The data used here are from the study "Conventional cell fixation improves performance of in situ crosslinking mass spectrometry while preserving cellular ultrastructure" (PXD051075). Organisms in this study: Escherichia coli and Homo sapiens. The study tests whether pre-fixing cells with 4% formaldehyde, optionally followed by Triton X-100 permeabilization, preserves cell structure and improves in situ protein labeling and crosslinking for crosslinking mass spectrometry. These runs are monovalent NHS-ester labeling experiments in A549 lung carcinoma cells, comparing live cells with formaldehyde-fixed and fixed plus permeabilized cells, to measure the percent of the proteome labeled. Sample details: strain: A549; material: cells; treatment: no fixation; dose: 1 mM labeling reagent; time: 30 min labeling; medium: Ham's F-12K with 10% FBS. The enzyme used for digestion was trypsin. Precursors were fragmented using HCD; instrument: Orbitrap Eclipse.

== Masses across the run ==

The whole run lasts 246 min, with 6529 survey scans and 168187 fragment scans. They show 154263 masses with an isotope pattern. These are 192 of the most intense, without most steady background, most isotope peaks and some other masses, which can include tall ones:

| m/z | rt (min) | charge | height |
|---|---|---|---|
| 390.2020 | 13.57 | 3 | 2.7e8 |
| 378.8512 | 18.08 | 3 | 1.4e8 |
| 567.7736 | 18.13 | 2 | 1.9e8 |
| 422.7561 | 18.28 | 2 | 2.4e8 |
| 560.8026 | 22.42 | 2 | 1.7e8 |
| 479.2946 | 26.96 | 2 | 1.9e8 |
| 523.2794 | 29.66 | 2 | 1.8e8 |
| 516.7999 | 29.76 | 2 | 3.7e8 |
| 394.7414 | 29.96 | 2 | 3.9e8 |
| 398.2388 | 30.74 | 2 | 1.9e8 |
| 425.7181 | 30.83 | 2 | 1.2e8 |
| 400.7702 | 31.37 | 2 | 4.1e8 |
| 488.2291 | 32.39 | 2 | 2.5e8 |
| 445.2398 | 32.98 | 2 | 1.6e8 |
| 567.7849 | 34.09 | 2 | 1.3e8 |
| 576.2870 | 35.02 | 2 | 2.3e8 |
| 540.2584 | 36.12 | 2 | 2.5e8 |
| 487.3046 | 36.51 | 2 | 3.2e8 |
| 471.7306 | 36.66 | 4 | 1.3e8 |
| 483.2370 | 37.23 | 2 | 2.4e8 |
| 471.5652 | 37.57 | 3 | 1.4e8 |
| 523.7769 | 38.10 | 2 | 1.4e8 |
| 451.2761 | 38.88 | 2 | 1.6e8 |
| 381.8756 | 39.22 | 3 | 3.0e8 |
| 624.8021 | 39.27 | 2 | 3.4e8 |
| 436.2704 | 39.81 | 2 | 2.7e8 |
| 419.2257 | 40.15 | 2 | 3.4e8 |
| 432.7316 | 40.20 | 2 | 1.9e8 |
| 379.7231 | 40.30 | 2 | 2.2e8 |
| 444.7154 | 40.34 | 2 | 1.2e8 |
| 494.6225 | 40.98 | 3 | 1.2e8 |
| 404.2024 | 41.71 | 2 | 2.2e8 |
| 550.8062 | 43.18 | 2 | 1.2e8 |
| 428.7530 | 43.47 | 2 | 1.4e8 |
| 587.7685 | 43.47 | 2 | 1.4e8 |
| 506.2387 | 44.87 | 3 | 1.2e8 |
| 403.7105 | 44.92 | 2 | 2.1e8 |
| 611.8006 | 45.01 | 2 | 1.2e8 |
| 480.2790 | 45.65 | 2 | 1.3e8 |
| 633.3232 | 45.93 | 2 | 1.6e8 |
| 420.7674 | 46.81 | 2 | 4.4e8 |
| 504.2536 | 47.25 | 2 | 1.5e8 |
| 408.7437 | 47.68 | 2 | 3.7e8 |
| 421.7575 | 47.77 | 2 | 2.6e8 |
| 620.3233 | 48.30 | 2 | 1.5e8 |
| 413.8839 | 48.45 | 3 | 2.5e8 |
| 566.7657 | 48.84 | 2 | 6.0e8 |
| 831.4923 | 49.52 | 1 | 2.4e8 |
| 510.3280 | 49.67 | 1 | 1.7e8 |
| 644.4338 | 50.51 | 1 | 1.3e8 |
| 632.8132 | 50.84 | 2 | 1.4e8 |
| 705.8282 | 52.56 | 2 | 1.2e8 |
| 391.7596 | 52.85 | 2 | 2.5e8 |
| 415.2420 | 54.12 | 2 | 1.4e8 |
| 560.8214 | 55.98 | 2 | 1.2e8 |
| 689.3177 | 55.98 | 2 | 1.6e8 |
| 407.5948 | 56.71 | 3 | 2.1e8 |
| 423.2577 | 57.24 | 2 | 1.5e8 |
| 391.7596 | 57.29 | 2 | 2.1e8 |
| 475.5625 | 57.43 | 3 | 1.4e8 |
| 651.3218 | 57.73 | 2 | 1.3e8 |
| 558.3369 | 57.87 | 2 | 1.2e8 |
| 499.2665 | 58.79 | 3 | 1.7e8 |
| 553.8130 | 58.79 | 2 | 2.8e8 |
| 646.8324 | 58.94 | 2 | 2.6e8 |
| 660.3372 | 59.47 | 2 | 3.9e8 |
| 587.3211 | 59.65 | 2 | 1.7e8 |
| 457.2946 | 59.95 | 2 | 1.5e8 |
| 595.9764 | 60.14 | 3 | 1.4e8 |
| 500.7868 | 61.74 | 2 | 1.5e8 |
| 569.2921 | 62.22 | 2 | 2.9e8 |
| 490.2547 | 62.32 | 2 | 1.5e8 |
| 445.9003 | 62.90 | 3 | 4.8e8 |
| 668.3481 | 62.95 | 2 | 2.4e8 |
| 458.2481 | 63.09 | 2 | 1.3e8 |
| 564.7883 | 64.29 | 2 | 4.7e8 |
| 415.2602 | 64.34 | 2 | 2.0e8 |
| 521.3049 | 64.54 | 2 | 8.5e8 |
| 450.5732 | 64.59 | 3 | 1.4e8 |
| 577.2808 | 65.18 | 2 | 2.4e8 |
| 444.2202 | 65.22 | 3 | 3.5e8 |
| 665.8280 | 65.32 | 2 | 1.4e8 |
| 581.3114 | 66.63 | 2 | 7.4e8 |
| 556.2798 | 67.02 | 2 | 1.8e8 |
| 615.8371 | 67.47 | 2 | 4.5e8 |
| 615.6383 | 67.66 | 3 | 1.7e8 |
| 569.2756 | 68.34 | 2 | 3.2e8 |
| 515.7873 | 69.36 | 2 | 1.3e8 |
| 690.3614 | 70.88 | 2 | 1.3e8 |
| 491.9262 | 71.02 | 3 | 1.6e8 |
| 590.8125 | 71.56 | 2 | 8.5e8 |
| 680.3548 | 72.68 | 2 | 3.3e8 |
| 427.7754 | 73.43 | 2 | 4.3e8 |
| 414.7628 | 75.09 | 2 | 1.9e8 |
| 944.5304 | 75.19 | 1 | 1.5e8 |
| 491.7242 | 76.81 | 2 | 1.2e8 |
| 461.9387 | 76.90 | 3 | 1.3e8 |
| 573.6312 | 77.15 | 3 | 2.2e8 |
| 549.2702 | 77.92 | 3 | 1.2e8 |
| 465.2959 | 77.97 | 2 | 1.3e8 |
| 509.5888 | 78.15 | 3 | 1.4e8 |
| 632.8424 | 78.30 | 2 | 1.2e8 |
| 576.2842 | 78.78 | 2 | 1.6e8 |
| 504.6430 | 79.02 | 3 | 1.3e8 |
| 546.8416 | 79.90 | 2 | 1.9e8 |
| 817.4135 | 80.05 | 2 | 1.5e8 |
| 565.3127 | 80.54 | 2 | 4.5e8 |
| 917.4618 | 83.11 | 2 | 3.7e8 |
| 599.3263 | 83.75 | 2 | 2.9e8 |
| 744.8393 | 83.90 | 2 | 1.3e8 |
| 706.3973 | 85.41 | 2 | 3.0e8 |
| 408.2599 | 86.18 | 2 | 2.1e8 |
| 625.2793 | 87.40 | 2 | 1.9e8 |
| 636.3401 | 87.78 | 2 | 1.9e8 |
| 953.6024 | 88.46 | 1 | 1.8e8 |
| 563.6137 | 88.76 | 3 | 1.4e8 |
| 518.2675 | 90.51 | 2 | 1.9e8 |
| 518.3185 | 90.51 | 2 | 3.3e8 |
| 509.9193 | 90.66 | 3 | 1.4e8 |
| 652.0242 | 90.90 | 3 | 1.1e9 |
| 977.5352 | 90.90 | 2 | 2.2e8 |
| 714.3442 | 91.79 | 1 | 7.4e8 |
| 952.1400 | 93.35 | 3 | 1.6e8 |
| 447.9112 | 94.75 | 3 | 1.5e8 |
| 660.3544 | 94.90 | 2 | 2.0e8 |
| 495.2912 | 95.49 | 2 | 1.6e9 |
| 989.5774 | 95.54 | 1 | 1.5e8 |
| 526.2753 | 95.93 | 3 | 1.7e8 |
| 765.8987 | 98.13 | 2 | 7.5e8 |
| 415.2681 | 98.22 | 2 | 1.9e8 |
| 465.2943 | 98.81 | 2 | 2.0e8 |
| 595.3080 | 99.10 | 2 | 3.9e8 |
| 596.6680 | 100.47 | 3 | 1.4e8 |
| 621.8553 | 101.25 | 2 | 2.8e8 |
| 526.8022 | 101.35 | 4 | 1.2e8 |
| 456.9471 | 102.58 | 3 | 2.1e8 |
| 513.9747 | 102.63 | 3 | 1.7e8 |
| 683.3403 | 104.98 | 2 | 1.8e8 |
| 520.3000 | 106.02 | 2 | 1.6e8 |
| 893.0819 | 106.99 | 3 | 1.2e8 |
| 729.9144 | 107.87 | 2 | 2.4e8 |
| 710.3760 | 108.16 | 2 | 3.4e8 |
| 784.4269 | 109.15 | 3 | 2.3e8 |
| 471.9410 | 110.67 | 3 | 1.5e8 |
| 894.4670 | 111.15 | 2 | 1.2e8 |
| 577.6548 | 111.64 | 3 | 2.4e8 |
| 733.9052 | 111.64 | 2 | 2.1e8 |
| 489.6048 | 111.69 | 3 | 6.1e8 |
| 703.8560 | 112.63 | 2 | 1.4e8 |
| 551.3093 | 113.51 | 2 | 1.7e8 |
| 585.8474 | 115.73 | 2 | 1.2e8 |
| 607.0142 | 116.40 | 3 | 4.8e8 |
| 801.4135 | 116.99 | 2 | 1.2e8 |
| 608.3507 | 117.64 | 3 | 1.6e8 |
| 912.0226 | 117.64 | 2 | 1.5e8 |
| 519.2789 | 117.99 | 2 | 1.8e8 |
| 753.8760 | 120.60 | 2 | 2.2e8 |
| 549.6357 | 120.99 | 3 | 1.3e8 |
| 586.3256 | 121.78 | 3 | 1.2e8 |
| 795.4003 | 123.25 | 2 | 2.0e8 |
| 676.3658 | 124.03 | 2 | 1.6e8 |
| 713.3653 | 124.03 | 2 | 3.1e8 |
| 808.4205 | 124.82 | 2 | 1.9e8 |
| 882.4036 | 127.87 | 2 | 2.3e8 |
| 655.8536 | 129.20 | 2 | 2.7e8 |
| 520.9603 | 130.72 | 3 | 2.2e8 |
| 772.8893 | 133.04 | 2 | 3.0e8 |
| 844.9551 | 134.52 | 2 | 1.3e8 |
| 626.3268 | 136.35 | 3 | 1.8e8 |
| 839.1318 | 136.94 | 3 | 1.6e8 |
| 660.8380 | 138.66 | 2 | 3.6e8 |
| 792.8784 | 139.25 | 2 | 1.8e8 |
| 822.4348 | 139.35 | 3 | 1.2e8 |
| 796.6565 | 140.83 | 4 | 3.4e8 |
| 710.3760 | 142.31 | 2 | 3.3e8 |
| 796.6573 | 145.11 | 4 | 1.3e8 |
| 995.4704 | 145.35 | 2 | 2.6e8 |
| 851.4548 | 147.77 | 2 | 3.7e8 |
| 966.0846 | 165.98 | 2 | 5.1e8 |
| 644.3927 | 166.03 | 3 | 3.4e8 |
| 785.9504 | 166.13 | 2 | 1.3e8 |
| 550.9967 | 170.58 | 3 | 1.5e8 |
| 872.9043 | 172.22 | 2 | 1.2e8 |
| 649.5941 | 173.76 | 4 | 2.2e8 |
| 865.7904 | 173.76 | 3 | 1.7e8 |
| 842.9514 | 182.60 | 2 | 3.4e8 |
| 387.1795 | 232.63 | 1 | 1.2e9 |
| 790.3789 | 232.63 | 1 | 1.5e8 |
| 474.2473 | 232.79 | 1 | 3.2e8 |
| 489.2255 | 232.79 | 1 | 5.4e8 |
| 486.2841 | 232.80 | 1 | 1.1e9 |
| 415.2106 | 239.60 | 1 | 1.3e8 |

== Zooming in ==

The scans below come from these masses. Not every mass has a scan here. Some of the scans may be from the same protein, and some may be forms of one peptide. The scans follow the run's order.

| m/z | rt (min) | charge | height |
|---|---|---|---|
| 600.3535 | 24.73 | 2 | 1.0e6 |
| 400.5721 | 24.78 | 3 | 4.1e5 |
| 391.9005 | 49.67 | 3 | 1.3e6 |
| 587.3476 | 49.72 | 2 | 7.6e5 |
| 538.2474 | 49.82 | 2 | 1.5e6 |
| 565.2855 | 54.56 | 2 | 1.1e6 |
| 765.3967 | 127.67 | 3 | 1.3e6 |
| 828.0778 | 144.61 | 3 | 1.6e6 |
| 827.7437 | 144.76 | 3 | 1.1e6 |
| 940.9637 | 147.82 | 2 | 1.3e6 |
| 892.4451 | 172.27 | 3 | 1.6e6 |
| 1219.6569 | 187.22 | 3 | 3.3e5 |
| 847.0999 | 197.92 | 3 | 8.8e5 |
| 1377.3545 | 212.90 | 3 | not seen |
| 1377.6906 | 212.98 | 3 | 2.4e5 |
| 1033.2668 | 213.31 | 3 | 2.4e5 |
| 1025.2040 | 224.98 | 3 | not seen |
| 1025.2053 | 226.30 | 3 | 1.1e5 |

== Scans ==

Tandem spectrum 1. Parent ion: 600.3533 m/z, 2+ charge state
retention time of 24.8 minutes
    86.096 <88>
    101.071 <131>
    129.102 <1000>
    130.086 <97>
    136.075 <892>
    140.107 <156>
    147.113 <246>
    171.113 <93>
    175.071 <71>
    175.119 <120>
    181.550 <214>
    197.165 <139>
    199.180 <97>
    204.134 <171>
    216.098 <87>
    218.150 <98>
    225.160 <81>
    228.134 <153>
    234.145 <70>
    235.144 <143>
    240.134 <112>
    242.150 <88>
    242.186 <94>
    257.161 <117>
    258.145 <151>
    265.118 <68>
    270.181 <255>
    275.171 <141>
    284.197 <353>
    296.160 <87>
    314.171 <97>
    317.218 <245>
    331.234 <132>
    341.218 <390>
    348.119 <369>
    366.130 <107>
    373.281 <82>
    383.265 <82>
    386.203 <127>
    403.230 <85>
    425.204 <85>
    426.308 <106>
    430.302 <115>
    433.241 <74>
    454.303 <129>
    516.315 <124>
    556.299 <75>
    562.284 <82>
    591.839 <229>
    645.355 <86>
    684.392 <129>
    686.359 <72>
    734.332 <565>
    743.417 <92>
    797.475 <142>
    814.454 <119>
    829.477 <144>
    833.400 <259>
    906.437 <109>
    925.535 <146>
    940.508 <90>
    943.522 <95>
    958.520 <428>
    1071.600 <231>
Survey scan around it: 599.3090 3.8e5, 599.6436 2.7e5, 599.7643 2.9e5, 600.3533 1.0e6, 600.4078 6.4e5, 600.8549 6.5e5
Putative peptide: KIEK[Propionyl]EIQQK [fairly confident, 90%]
Source protein: Leucine--tRNA ligase, cytoplasmic (LARS1, Q9P2J5)
Interpreted peaks: 86.096 is Imm-L/I; 101.071 is Imm-Q; 129.102 is y1-H2O; 130.086 is y1-NH3; 147.113 is y1; 225.160 is b2-NH3; 242.186 is b2; 257.161 is y2-H2O; 258.145 is y2-NH3; 275.171 is y2; 386.203 is y3-NH3; 403.230 is y3; 516.315 is y4; 556.299 is int. IEK[Propionyl]E; 591.839 is precursor-NH3 2+; 645.355 is y5; 684.392 is b5; 797.475 is b6; 829.477 is y6; 925.535 is b7; 940.508 is y7-H2O; 958.520 is y7; 1071.600 is y8

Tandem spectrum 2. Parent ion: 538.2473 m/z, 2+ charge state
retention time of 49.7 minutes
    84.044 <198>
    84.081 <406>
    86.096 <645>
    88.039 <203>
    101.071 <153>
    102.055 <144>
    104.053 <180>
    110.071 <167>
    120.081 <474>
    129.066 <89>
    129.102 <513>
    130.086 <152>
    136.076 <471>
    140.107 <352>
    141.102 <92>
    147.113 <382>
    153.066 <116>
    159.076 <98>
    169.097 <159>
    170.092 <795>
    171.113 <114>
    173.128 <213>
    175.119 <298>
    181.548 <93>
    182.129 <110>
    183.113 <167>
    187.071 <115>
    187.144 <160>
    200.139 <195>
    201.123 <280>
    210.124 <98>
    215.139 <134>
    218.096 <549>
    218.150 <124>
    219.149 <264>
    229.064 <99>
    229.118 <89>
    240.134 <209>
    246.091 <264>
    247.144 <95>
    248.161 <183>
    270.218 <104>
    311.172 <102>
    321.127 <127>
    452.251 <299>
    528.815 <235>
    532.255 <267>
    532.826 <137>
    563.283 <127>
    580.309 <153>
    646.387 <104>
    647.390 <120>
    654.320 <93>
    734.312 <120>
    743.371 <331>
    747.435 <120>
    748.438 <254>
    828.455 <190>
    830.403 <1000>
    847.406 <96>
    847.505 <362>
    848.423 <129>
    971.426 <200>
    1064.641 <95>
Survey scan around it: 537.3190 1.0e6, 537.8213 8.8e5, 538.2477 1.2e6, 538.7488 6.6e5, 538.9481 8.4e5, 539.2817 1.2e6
Putative peptide: NMSYQGFTK [confident, 99%]
Source protein: Leucine--tRNA ligase, cytoplasmic (LARS1, Q9P2J5)
Interpreted peaks: 84.044 is Imm-Q-NH3; 84.081 is Imm-K-NH3; 101.071 is Imm-Q; 104.053 is Imm-M; 120.081 is Imm-F; 129.102 is y1-H2O; 130.086 is y1-NH3; 136.076 is Imm-Y; 147.113 is y1; 218.096 is a2; 229.064 is b2-NH3; 246.091 is b2; 248.161 is y2; 452.251 is y4; 563.283 is y5-NH3; 580.309 is y5; 743.371 is y6; 830.403 is y7

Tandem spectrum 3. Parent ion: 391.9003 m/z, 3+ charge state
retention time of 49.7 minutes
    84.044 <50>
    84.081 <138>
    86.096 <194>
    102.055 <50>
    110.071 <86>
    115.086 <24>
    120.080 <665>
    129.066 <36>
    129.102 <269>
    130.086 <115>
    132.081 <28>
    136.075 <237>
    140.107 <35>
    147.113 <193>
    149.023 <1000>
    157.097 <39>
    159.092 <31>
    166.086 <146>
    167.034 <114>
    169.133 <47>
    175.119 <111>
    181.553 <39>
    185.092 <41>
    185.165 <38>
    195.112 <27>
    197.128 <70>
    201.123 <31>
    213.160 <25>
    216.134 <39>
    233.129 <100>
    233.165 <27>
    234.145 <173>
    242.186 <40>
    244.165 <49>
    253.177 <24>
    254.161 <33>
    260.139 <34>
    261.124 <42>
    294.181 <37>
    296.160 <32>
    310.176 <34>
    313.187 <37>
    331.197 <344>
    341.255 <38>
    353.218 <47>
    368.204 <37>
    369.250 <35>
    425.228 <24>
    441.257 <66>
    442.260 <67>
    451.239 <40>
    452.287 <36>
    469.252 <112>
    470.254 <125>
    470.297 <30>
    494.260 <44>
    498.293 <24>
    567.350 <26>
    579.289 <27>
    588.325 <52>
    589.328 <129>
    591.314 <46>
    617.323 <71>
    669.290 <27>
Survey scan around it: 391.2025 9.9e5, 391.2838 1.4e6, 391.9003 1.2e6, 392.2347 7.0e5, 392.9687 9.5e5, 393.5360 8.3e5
Putative peptide: LKVLEPYPSK [confident, 98%]
Source protein: Leucine--tRNA ligase, cytoplasmic (LARS1, Q9P2J5)
Interpreted peaks: 84.044 is Imm-E-H2O; 84.081 is Imm-K-NH3; 86.096 is Imm-L/I; 102.055 is Imm-E; 129.102 is y1-H2O; 130.086 is y1-NH3; 136.075 is Imm-Y; 147.113 is y1; 157.097 is y3-H2O 2+; 216.134 is y2-H2O; 234.145 is y2; 242.186 is b2; 296.160 is y5 2+; 313.187 is y3-H2O; 331.197 is y3; 341.255 is b3; 470.297 is int. KVLE; 494.260 is y4; 591.314 is y5

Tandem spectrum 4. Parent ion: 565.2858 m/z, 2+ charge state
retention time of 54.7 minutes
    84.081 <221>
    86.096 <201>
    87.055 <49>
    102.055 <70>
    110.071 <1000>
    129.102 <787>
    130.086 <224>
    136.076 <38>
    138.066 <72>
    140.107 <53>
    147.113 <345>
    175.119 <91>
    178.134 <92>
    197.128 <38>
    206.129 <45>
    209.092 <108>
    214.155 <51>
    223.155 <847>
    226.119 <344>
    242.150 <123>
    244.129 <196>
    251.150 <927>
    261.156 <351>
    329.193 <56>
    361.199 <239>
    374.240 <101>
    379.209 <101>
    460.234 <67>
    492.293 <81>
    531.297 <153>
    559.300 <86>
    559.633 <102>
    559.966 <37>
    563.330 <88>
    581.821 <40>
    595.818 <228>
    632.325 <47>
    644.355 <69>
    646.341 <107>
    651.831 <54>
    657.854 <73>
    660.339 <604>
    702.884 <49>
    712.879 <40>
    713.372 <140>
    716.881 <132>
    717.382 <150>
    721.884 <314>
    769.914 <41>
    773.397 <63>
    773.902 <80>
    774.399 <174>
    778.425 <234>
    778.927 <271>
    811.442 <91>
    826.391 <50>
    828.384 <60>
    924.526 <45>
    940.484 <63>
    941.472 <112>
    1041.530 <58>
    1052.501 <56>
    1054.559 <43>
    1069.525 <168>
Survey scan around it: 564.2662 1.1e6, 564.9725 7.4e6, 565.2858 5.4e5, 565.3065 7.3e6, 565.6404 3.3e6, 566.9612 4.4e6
Putative peptide: ENLEK[Propionyl]MGPR [tentative, 40%]
Source protein: Leucine--tRNA ligase, cytoplasmic (LARS1, Q9P2J5), if the peptide is right
Interpreted peaks: 86.096 is Imm-L/I; 87.055 is Imm-N; 102.055 is a1; 175.119 is y1; 329.193 is y3; 460.234 is y4; 644.355 is y5; 773.397 is y6

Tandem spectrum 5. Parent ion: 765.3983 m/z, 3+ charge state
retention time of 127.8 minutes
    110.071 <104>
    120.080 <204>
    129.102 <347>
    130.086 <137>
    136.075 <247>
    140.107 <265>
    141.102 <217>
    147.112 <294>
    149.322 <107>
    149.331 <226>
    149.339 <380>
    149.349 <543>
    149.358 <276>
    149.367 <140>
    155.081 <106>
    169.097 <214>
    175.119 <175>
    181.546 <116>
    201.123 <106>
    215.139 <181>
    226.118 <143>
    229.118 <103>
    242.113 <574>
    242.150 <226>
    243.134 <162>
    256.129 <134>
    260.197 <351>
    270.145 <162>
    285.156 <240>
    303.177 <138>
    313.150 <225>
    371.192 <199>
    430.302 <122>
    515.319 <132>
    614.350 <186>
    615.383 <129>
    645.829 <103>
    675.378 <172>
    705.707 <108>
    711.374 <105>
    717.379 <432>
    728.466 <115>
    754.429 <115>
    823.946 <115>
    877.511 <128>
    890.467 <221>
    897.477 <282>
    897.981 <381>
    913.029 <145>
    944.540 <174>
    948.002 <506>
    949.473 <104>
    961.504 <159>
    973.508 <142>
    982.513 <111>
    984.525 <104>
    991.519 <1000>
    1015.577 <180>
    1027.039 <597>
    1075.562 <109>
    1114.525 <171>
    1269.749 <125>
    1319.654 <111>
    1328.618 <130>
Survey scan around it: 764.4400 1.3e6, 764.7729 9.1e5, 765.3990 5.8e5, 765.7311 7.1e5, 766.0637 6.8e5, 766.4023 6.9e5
Putative peptide: SGPASTFNDRVFASELNAGIIK [confident, 99%]
Source protein: Leucine--tRNA ligase, cytoplasmic (LARS1, Q9P2J5)
Interpreted peaks: 120.080 is Imm-F; 129.102 is y1-H2O; 130.086 is y1-NH3; 147.112 is y1; 226.118 is int. GPA; 242.113 is b3; 242.150 is int. AGI; 256.129 is int. PAS; 260.197 is y2; 285.156 is a4; 313.150 is b4; 430.302 is y4; 615.383 is y6; 717.379 is y20 3+; 728.466 is y7; 823.946 is y15 2+; 897.477 is y16 2+; 897.981 is y16 2+ isotope; 944.540 is y9; 948.002 is y17 2+; 982.513 is y18-H2O 2+; 991.519 is y18 2+; 1015.577 is y10; 1027.039 is y19 2+; 1075.562 is y20 2+; 1114.525 is b11-H2O
Looks chimeric with: STVLTPMFVETQASQGTLQTR/3 at m/z 765.73, with 175.119 is y1; 675.378 is y6; 890.467 is y8; 961.504 is y9; 1319.654 is y12

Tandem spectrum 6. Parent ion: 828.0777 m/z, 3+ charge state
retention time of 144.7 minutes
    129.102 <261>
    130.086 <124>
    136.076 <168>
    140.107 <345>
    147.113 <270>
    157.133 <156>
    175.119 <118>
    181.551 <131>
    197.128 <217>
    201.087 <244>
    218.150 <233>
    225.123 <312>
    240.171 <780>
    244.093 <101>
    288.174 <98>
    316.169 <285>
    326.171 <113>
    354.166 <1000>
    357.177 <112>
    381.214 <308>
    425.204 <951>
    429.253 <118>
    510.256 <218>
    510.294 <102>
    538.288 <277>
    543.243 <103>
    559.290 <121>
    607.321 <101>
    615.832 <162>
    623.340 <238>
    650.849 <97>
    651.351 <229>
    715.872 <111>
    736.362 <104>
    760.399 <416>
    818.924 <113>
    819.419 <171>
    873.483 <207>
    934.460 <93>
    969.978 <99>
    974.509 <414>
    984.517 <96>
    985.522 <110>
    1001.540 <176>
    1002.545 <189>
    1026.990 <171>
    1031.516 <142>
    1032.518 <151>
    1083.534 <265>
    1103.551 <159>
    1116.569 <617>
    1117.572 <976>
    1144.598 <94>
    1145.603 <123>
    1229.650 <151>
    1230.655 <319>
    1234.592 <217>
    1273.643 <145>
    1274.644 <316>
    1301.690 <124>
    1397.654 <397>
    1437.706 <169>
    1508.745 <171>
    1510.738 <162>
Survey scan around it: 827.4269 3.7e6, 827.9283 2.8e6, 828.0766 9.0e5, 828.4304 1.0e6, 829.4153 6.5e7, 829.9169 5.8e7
Putative peptide: K[Propionyl]MIDAGDALIYMEPEKQVMSR at M+1 [tentative, 40%]
Source protein: Leucine--tRNA ligase, cytoplasmic (LARS1, Q9P2J5), if the peptide is right
Interpreted peaks: 136.076 is Imm-Y; 157.133 is a1; 175.119 is y1; 288.174 is a2; 316.169 is b2; 429.253 is b3; 974.509 is y8; 1026.990 is y18 2+; 1083.534 is y19 2+; 1103.551 is y9; 1234.592 is y10; 1397.654 is y11; 1510.738 is y12

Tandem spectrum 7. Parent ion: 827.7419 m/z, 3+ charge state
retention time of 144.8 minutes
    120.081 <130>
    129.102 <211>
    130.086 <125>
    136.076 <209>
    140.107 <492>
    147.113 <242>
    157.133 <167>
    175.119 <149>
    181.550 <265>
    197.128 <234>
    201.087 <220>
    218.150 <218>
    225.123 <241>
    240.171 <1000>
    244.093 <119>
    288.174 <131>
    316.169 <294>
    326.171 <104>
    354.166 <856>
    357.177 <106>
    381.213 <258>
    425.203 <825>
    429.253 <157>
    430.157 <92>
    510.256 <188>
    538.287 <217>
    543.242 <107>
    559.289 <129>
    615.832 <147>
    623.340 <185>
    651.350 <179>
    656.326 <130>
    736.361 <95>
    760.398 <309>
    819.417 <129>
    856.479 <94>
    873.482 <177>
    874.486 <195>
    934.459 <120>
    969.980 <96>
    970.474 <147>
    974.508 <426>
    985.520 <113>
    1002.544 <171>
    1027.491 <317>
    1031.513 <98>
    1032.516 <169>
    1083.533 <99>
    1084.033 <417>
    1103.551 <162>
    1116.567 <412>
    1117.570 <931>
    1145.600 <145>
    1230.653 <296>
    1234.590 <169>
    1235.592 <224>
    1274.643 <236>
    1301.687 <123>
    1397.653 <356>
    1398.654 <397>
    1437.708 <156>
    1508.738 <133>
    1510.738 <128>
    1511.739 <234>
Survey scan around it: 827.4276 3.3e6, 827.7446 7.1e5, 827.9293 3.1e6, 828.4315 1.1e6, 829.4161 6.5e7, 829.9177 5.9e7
Putative peptide: K[Propionyl]MIDAGDALIYMEPEKQVMSR [tentative, 40%]
Source protein: Leucine--tRNA ligase, cytoplasmic (LARS1, Q9P2J5), if the peptide is right
Interpreted peaks: 136.076 is Imm-Y; 157.133 is a1; 175.119 is y1; 288.174 is a2; 316.169 is b2; 429.253 is b3; 974.508 is y8; 1083.533 is y19 2+; 1103.551 is y9; 1234.590 is y10; 1235.592 is y10 isotope; 1397.653 is y11; 1398.654 is y11 isotope; 1510.738 is y12; 1511.739 is y12 isotope

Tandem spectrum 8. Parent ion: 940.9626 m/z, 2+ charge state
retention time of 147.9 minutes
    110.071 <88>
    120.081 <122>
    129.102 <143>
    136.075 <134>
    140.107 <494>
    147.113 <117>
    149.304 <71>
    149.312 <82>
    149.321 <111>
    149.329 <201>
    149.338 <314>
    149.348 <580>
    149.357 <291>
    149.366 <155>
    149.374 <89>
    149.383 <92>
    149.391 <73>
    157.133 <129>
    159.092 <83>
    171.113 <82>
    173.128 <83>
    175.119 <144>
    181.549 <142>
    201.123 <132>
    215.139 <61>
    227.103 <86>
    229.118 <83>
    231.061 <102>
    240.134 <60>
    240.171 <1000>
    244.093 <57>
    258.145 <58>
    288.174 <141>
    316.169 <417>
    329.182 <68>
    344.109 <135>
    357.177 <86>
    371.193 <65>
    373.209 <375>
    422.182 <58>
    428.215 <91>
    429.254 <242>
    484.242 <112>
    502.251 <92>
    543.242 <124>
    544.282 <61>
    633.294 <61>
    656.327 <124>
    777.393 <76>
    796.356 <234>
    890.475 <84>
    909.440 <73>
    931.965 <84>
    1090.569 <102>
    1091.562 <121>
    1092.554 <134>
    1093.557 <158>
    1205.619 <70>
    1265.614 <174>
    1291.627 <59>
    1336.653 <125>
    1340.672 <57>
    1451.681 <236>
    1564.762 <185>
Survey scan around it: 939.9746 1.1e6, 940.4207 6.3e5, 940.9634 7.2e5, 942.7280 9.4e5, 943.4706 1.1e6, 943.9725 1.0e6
Putative peptide: K[Propionyl]MIDAGDALIYMEPEK at M+1 [leaning, 75%]
Source protein: Leucine--tRNA ligase, cytoplasmic (LARS1, Q9P2J5), if the peptide is right
Interpreted peaks: 129.102 is y1-H2O; 136.075 is Imm-Y; 147.113 is y1; 157.133 is a1; 244.093 is int. DAG; 258.145 is y2-H2O; 288.174 is a2; 316.169 is b2; 357.177 is int. IDAG; 373.209 is y3; 429.254 is b3; 484.242 is y4-H2O; 502.251 is y4; 544.282 is b4; 633.294 is y5; 796.356 is y6; 909.440 is y7; 1093.557 is y9; 1265.614 is y11; 1336.653 is y12; 1451.681 is y13; 1564.762 is y14

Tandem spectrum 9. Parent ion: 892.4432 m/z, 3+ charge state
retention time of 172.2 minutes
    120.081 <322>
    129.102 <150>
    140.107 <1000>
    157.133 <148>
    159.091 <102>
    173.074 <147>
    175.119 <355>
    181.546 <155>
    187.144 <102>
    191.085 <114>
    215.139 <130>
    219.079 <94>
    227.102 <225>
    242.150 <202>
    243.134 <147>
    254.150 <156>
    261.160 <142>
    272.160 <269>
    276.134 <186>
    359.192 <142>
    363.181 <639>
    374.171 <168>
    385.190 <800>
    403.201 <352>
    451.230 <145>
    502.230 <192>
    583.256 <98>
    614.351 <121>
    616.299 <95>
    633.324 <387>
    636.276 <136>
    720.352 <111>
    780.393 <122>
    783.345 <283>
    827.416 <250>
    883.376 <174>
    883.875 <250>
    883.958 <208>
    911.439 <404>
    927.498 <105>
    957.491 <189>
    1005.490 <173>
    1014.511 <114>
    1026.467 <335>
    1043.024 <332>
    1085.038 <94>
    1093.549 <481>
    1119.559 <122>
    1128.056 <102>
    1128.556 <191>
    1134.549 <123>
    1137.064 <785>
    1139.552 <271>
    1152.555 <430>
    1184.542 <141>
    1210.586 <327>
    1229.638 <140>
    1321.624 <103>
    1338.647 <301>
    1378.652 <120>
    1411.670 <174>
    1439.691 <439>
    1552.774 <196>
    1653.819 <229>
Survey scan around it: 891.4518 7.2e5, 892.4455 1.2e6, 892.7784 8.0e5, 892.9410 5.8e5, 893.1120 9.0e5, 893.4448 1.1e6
Putative peptide: MSK[Propionyl]STGNFLTLTQAIDKFSADGMR [fairly confident, 90%]
Source protein: Leucine--tRNA ligase, cytoplasmic (LARS1, Q9P2J5)
Interpreted peaks: 120.081 is Imm-F; 175.119 is y1; 187.144 is int. LT-CO; 191.085 is a2; 215.139 is int. LT; 219.079 is b2; 254.150 is int. SK[Propionyl]-H2O; 261.160 is int. FL; 272.160 is int. SK[Propionyl]; 359.192 is int. SK[Propionyl]S; 363.181 is y3; 385.190 is b3-H2O; 403.201 is b3; 636.276 is y6; 720.352 is y13 2+; 783.345 is y7; 827.416 is y15 2+; 883.958 is y16 2+; 911.439 is y8; 957.491 is y17 2+; 1014.511 is y18 2+; 1026.467 is y9; 1043.024 is y19 2+; 1085.038 is y20-NH3 2+; 1093.549 is y20 2+; 1128.056 is y21-H2O 2+; 1128.556 is y21-NH3 2+; 1137.064 is y21 2+; 1139.552 is y10; 1210.586 is y11; 1321.624 is y12-NH3; 1338.647 is y12; 1439.691 is y13; 1552.774 is y14; 1653.819 is y15

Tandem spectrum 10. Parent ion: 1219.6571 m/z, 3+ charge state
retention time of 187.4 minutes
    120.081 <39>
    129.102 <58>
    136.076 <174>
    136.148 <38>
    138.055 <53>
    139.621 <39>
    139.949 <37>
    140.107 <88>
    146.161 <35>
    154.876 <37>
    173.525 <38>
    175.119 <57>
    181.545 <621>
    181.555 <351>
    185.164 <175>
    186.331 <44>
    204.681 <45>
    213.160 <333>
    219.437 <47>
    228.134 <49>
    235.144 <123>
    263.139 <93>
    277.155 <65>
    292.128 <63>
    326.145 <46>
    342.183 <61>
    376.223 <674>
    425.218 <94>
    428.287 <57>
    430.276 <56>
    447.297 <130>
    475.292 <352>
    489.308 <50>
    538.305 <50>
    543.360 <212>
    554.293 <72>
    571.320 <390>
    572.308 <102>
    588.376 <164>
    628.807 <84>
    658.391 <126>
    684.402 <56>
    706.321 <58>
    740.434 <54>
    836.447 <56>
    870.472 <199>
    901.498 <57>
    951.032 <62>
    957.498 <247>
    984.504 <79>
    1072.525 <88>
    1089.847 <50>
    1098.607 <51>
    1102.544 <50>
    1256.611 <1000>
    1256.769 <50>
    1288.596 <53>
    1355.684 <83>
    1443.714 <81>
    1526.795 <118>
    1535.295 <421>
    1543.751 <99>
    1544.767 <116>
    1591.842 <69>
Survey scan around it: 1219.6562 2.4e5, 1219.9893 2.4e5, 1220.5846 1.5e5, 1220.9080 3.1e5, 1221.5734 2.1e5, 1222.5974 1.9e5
Putative peptide: VIYVLPMLTIKEDK[Propionyl]GTGVVTSVPSDSPDDIAALR at M+1 [doubtful, 25%]; or VIYVLPMLTIK[Propionyl]EDKGTGVVTSVPSDSPDDIAALR at M+1 [doubtful, 15%]
Localization is not certain.
Source protein: Leucine--tRNA ligase, cytoplasmic (LARS1, Q9P2J5), if the peptide is right
Interpreted peaks (top candidate): 136.076 is Imm-Y; 175.119 is y1; 185.164 is a2; 213.160 is b2; 235.144 is int. YV-CO; 263.139 is int. YV; 277.155 is int. IY; 342.183 is int. LPM; 376.223 is b3; 430.276 is y4; 447.297 is a4; 475.292 is b4; 489.308 is int. IYVL; 543.360 is y5; 588.376 is b5; 628.807 is y12 2+; 658.391 is y6; 870.472 is y8; 957.498 is y9; 1072.525 is y10; 1256.611 is y12; 1355.684 is y13; 1543.751 is y15; 1544.767 is y15 isotope

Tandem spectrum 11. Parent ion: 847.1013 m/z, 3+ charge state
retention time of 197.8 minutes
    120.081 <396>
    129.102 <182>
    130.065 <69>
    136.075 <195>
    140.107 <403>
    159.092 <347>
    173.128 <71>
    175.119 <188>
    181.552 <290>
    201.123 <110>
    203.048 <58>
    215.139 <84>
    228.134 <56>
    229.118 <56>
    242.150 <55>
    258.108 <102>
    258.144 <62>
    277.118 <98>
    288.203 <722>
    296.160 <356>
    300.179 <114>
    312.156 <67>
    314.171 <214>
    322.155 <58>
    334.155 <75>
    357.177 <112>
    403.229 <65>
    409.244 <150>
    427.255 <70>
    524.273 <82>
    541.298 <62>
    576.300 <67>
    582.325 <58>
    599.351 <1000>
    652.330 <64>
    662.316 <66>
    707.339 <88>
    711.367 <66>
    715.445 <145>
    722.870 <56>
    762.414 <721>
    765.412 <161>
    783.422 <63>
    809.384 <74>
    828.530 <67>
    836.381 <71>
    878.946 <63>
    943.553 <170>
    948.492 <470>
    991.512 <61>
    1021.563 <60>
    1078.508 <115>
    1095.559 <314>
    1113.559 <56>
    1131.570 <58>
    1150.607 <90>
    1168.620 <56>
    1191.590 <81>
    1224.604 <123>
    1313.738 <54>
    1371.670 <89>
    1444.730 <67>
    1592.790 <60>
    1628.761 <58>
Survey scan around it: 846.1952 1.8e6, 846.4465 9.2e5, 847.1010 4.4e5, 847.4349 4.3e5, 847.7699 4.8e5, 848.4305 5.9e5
Putative peptide: EK[Propionyl]LDQLKQEFEFWYPVDLR [fairly confident, 90%]
Source protein: Leucine--tRNA ligase, cytoplasmic (LARS1, Q9P2J5)
Interpreted peaks: 120.081 is Imm-F; 136.075 is Imm-Y; 159.092 is Imm-W; 175.119 is y1; 201.123 is int. LD-CO; 229.118 is int. LD; 242.150 is int. QL; 258.108 is int. QE; 277.118 is int. EF; 288.203 is y2; 296.160 is b2-H2O; 300.179 is y5 2+; 312.156 is int. PVD; 314.171 is b2; 334.155 is int. FW; 357.177 is int. LDQ; 403.229 is y3; 409.244 is b3-H2O; 427.255 is b3; 524.273 is b4-H2O; 541.298 is int. K[Propionyl]LDQ; 576.300 is b9-NH3 2+; 582.325 is y5-NH3; 599.351 is y5; 652.330 is b5-H2O; 722.870 is b11 2+; 762.414 is y6; 765.412 is b6-H2O; 783.422 is b6; 948.492 is y7; 1021.563 is b8-H2O; 1095.559 is y8; 1113.559 is y17 2+; 1150.607 is b9-H2O; 1168.620 is b9; 1224.604 is y9; 1371.670 is y10; 1444.730 is b11; 1628.761 is y12

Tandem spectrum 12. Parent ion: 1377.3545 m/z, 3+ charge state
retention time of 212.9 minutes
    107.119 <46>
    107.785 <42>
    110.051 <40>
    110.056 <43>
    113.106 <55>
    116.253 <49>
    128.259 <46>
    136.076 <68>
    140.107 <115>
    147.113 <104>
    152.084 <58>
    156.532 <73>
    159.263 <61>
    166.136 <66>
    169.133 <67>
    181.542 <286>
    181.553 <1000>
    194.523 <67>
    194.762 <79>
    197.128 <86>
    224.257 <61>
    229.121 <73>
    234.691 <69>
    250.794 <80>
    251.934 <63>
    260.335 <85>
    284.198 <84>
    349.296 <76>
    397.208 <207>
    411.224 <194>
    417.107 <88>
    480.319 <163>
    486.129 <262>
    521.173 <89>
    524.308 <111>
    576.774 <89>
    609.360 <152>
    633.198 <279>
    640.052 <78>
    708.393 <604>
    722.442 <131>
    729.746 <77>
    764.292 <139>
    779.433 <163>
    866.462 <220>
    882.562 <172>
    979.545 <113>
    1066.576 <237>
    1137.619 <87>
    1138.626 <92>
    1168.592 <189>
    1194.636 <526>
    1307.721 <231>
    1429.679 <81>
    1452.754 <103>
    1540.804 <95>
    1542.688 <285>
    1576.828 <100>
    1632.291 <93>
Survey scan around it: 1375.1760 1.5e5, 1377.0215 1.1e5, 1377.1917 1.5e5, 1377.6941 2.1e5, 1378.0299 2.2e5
Putative peptide: NMSYQGFTK[Propionyl]DN[Deamidated]GVVPVVKELMGEEILGASLSAPLTSYK [doubtful, 30%]; or N[Deamidated]MSYQGFTK[Propionyl]DNGVVPVVKELMGEEILGASLSAPLTSYK [doubtful, 5%]
Source protein: Leucine--tRNA ligase, cytoplasmic (LARS1, Q9P2J5), if the peptide is right
Interpreted peaks (top candidate): 136.076 is Imm-Y; 147.113 is y1; 284.198 is int. ILG; 397.208 is y3; 708.393 is y6; 779.433 is y7; 866.462 is y8; 979.545 is y9; 1066.576 is y10; 1137.619 is y11; 1138.626 is y11 isotope; 1194.636 is y12; 1307.721 is y13

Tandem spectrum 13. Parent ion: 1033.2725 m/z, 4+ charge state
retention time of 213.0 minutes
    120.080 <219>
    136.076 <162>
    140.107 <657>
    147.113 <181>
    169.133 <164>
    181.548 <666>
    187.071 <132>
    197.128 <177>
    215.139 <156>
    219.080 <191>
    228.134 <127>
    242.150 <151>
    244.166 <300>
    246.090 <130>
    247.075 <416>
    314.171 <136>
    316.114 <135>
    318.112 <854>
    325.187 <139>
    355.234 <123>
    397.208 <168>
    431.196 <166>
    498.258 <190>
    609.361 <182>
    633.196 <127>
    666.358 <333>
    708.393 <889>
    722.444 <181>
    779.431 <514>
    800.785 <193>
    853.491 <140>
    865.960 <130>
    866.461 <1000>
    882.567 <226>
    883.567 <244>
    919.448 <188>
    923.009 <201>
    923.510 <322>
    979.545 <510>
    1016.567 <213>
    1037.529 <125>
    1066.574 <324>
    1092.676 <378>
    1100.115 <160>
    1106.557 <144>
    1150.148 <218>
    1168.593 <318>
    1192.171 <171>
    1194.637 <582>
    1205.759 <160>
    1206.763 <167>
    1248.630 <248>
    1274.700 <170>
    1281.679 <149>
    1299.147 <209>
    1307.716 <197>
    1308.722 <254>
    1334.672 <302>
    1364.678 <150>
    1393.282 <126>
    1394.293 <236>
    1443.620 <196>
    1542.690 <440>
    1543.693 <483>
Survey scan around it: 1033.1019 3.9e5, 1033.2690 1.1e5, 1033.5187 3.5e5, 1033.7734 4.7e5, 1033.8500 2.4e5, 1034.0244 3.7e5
Putative peptide: NMSYQGFTK[Propionyl]DN[Deamidated]GVVPVVKELMGEEILGASLSAPLTSYK [doubtful, 30%]; or N[Deamidated]MSYQGFTK[Propionyl]DNGVVPVVKELMGEEILGASLSAPLTSYK [doubtful, 10%]
Source protein: Leucine--tRNA ligase, cytoplasmic (LARS1, Q9P2J5), if the peptide is right
Interpreted peaks (top candidate): 120.080 is Imm-F; 136.076 is Imm-Y; 147.113 is y1; 242.150 is int. LGA; 246.090 is b2; 316.114 is int. GEE; 318.112 is int. MGE; 355.234 is int. ILGA; 397.208 is y3; 431.196 is int. ELMG; 498.258 is y4; 708.393 is y6; 779.431 is y7; 866.461 is y8; 979.545 is y9; 1066.574 is y10; 1194.637 is y12; 1307.716 is y13; 1308.722 is y13 isotope

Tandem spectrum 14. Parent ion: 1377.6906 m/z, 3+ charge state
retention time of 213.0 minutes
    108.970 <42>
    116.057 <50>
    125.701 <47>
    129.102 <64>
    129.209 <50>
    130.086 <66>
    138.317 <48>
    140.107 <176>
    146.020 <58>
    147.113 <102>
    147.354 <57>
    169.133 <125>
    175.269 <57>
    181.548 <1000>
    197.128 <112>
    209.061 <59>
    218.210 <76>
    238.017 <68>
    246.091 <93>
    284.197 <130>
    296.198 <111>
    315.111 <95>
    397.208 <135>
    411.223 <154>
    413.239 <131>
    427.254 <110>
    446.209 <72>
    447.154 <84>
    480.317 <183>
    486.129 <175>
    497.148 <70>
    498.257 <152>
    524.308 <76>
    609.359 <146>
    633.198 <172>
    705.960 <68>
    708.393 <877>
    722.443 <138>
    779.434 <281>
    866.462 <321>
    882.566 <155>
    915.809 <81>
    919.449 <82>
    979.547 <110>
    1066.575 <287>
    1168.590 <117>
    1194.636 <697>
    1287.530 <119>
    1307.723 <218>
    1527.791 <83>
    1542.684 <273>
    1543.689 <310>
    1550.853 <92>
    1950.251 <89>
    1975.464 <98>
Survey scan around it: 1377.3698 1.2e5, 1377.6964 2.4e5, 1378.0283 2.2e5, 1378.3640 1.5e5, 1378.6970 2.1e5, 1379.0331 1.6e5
Putative peptide: NMSYQGFTK[Propionyl]DN[Deamidated]GVVPVVKELMGEEILGASLSAPLTSYK at M+1 [doubtful, 35%]
Source protein: Leucine--tRNA ligase, cytoplasmic (LARS1, Q9P2J5), if the peptide is right
Interpreted peaks: 129.102 is y1-H2O; 130.086 is y1-NH3; 147.113 is y1; 246.091 is b2; 284.197 is int. ILG; 296.198 is int. VVP; 315.111 is b3-H2O; 397.208 is y3; 413.239 is int. EILG; 447.154 is int. MGEE; 498.257 is y4; 708.393 is y6; 779.434 is y7; 866.462 is y8; 979.547 is y9; 1066.575 is y10; 1194.636 is y12; 1307.723 is y13

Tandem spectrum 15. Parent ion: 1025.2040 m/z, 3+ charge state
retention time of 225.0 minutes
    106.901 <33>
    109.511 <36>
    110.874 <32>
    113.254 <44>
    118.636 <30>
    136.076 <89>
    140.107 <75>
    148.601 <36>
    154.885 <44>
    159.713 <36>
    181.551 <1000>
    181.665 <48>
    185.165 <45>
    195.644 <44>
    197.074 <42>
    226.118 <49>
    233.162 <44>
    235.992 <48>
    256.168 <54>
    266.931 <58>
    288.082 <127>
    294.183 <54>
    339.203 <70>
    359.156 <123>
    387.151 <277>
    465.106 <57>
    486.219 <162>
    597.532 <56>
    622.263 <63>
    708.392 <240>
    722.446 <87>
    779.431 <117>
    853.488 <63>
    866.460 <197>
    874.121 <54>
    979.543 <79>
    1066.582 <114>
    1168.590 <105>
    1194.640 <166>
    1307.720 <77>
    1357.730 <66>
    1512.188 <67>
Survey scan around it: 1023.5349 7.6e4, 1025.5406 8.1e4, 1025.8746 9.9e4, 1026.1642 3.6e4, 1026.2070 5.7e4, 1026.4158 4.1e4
Putative peptide: DN[Deamidated]GVVPVVK[Propionyl]ELMGEEILGASLSAPLTSYK [tentative, 40%]
Source protein: Leucine--tRNA ligase, cytoplasmic (LARS1, Q9P2J5), if the peptide is right
Interpreted peaks: 136.076 is Imm-Y; 256.168 is int. GVV; 288.082 is b3; 359.156 is a4; 387.151 is b4; 486.219 is b5; 708.392 is y6; 722.446 is int. PVVK[Propionyl]EL; 779.431 is y7; 866.460 is y8; 979.543 is y9; 1066.582 is y10; 1194.640 is y12; 1307.720 is y13

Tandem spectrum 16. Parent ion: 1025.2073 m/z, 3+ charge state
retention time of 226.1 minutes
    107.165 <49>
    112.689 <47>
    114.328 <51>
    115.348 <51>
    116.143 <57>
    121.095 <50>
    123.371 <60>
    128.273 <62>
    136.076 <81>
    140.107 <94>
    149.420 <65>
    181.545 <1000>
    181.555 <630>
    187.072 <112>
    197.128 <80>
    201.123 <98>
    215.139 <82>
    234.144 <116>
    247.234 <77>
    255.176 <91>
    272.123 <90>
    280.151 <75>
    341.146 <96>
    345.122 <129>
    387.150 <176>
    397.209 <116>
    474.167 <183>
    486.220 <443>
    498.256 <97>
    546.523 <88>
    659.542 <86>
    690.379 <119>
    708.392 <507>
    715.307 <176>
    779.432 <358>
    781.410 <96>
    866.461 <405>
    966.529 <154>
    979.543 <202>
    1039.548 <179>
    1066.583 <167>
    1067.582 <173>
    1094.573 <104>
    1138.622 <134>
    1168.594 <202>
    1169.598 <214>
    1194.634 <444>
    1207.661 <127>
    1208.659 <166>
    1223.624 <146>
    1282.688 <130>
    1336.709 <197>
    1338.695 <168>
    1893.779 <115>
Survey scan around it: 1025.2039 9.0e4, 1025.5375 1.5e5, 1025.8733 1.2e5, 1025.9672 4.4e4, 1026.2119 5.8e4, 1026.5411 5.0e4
Putative peptide: DNGVVPVVK[Carbamidomethyl]ELMGEEILGASLSAPLTSYK [doubtful, 30%]; or D[Carbamidomethyl]NGVVPVVKELMGEEILGASLSAPLTSYK [doubtful, 5%]
Localization is not certain.
Source protein: Leucine--tRNA ligase, cytoplasmic (LARS1, Q9P2J5), if the peptide is right
Interpreted peaks (top candidate): 136.076 is Imm-Y; 397.209 is y3; 498.256 is y4; 690.379 is y6-H2O; 708.392 is y6; 779.432 is y7; 866.461 is y8; 979.543 is y9; 1066.583 is y10; 1067.582 is y10 isotope; 1094.573 is b10; 1194.634 is y12; 1207.661 is b11; 1208.659 is b11 isotope; 1223.624 is b24-NH3 2+; 1338.695 is b12

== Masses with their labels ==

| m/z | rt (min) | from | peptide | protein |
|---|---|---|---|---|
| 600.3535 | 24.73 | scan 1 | KIEK[Propionyl]EIQQK | LARS1 |
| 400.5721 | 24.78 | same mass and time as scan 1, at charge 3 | KIEK[Propionyl]EIQQK | LARS1 |
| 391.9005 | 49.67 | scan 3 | LKVLEPYPSK | LARS1 |
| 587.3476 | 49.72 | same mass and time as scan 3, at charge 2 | LKVLEPYPSK | LARS1 |
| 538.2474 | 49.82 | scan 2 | NMSYQGFTK | LARS1 |
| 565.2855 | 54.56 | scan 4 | ENLEK[Propionyl]MGPR (only a guess) | LARS1, if the peptide is right |
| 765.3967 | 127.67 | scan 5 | SGPASTFNDRVFASELNAGIIK | LARS1 |
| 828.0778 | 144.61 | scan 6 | K[Propionyl]MIDAGDALIYMEPEKQVMSR at M+1 (only a guess) | LARS1, if the peptide is right |
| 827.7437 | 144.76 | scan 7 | K[Propionyl]MIDAGDALIYMEPEKQVMSR (only a guess) | LARS1, if the peptide is right |
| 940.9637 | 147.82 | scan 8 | K[Propionyl]MIDAGDALIYMEPEK at M+1 (uncertain) | LARS1, if the peptide is right |
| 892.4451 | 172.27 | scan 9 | MSK[Propionyl]STGNFLTLTQAIDKFSADGMR | LARS1 |
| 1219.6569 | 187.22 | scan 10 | VIYVLPMLTIKEDK[Propionyl]GTGVVTSVPSDSPDDIAALR at M+1 (only a guess) | LARS1, if the peptide is right |
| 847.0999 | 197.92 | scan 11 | EK[Propionyl]LDQLKQEFEFWYPVDLR | LARS1 |
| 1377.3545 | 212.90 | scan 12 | NMSYQGFTK[Propionyl]DN[Deamidated]GVVPVVKELMGEEILGASLSAPLTSYK (only a guess) | LARS1, if the peptide is right |
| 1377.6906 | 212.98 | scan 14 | NMSYQGFTK[Propionyl]DN[Deamidated]GVVPVVKELMGEEILGASLSAPLTSYK at M+1 (only a guess) | LARS1, if the peptide is right |
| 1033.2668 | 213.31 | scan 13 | NMSYQGFTK[Propionyl]DN[Deamidated]GVVPVVKELMGEEILGASLSAPLTSYK (only a guess) | LARS1, if the peptide is right |
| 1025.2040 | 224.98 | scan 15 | DN[Deamidated]GVVPVVK[Propionyl]ELMGEEILGASLSAPLTSYK (only a guess) | LARS1, if the peptide is right |
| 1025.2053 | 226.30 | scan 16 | DNGVVPVVK[Carbamidomethyl]ELMGEEILGASLSAPLTSYK (only a guess) | LARS1, if the peptide is right |

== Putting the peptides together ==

- Scans 1, 2, 3, 5, 9 and 11: 6 peptides of Leucine--tRNA ligase, cytoplasmic (LARS1, Q9P2J5). These scans cover residues 15-23, 269-278, 333-341, 653-671, 717-740 and 786-807 of its 1176 residues. Scans 4, 6, 7, 8, 10, 12, 13, 14, 15 and 16 may belong here too.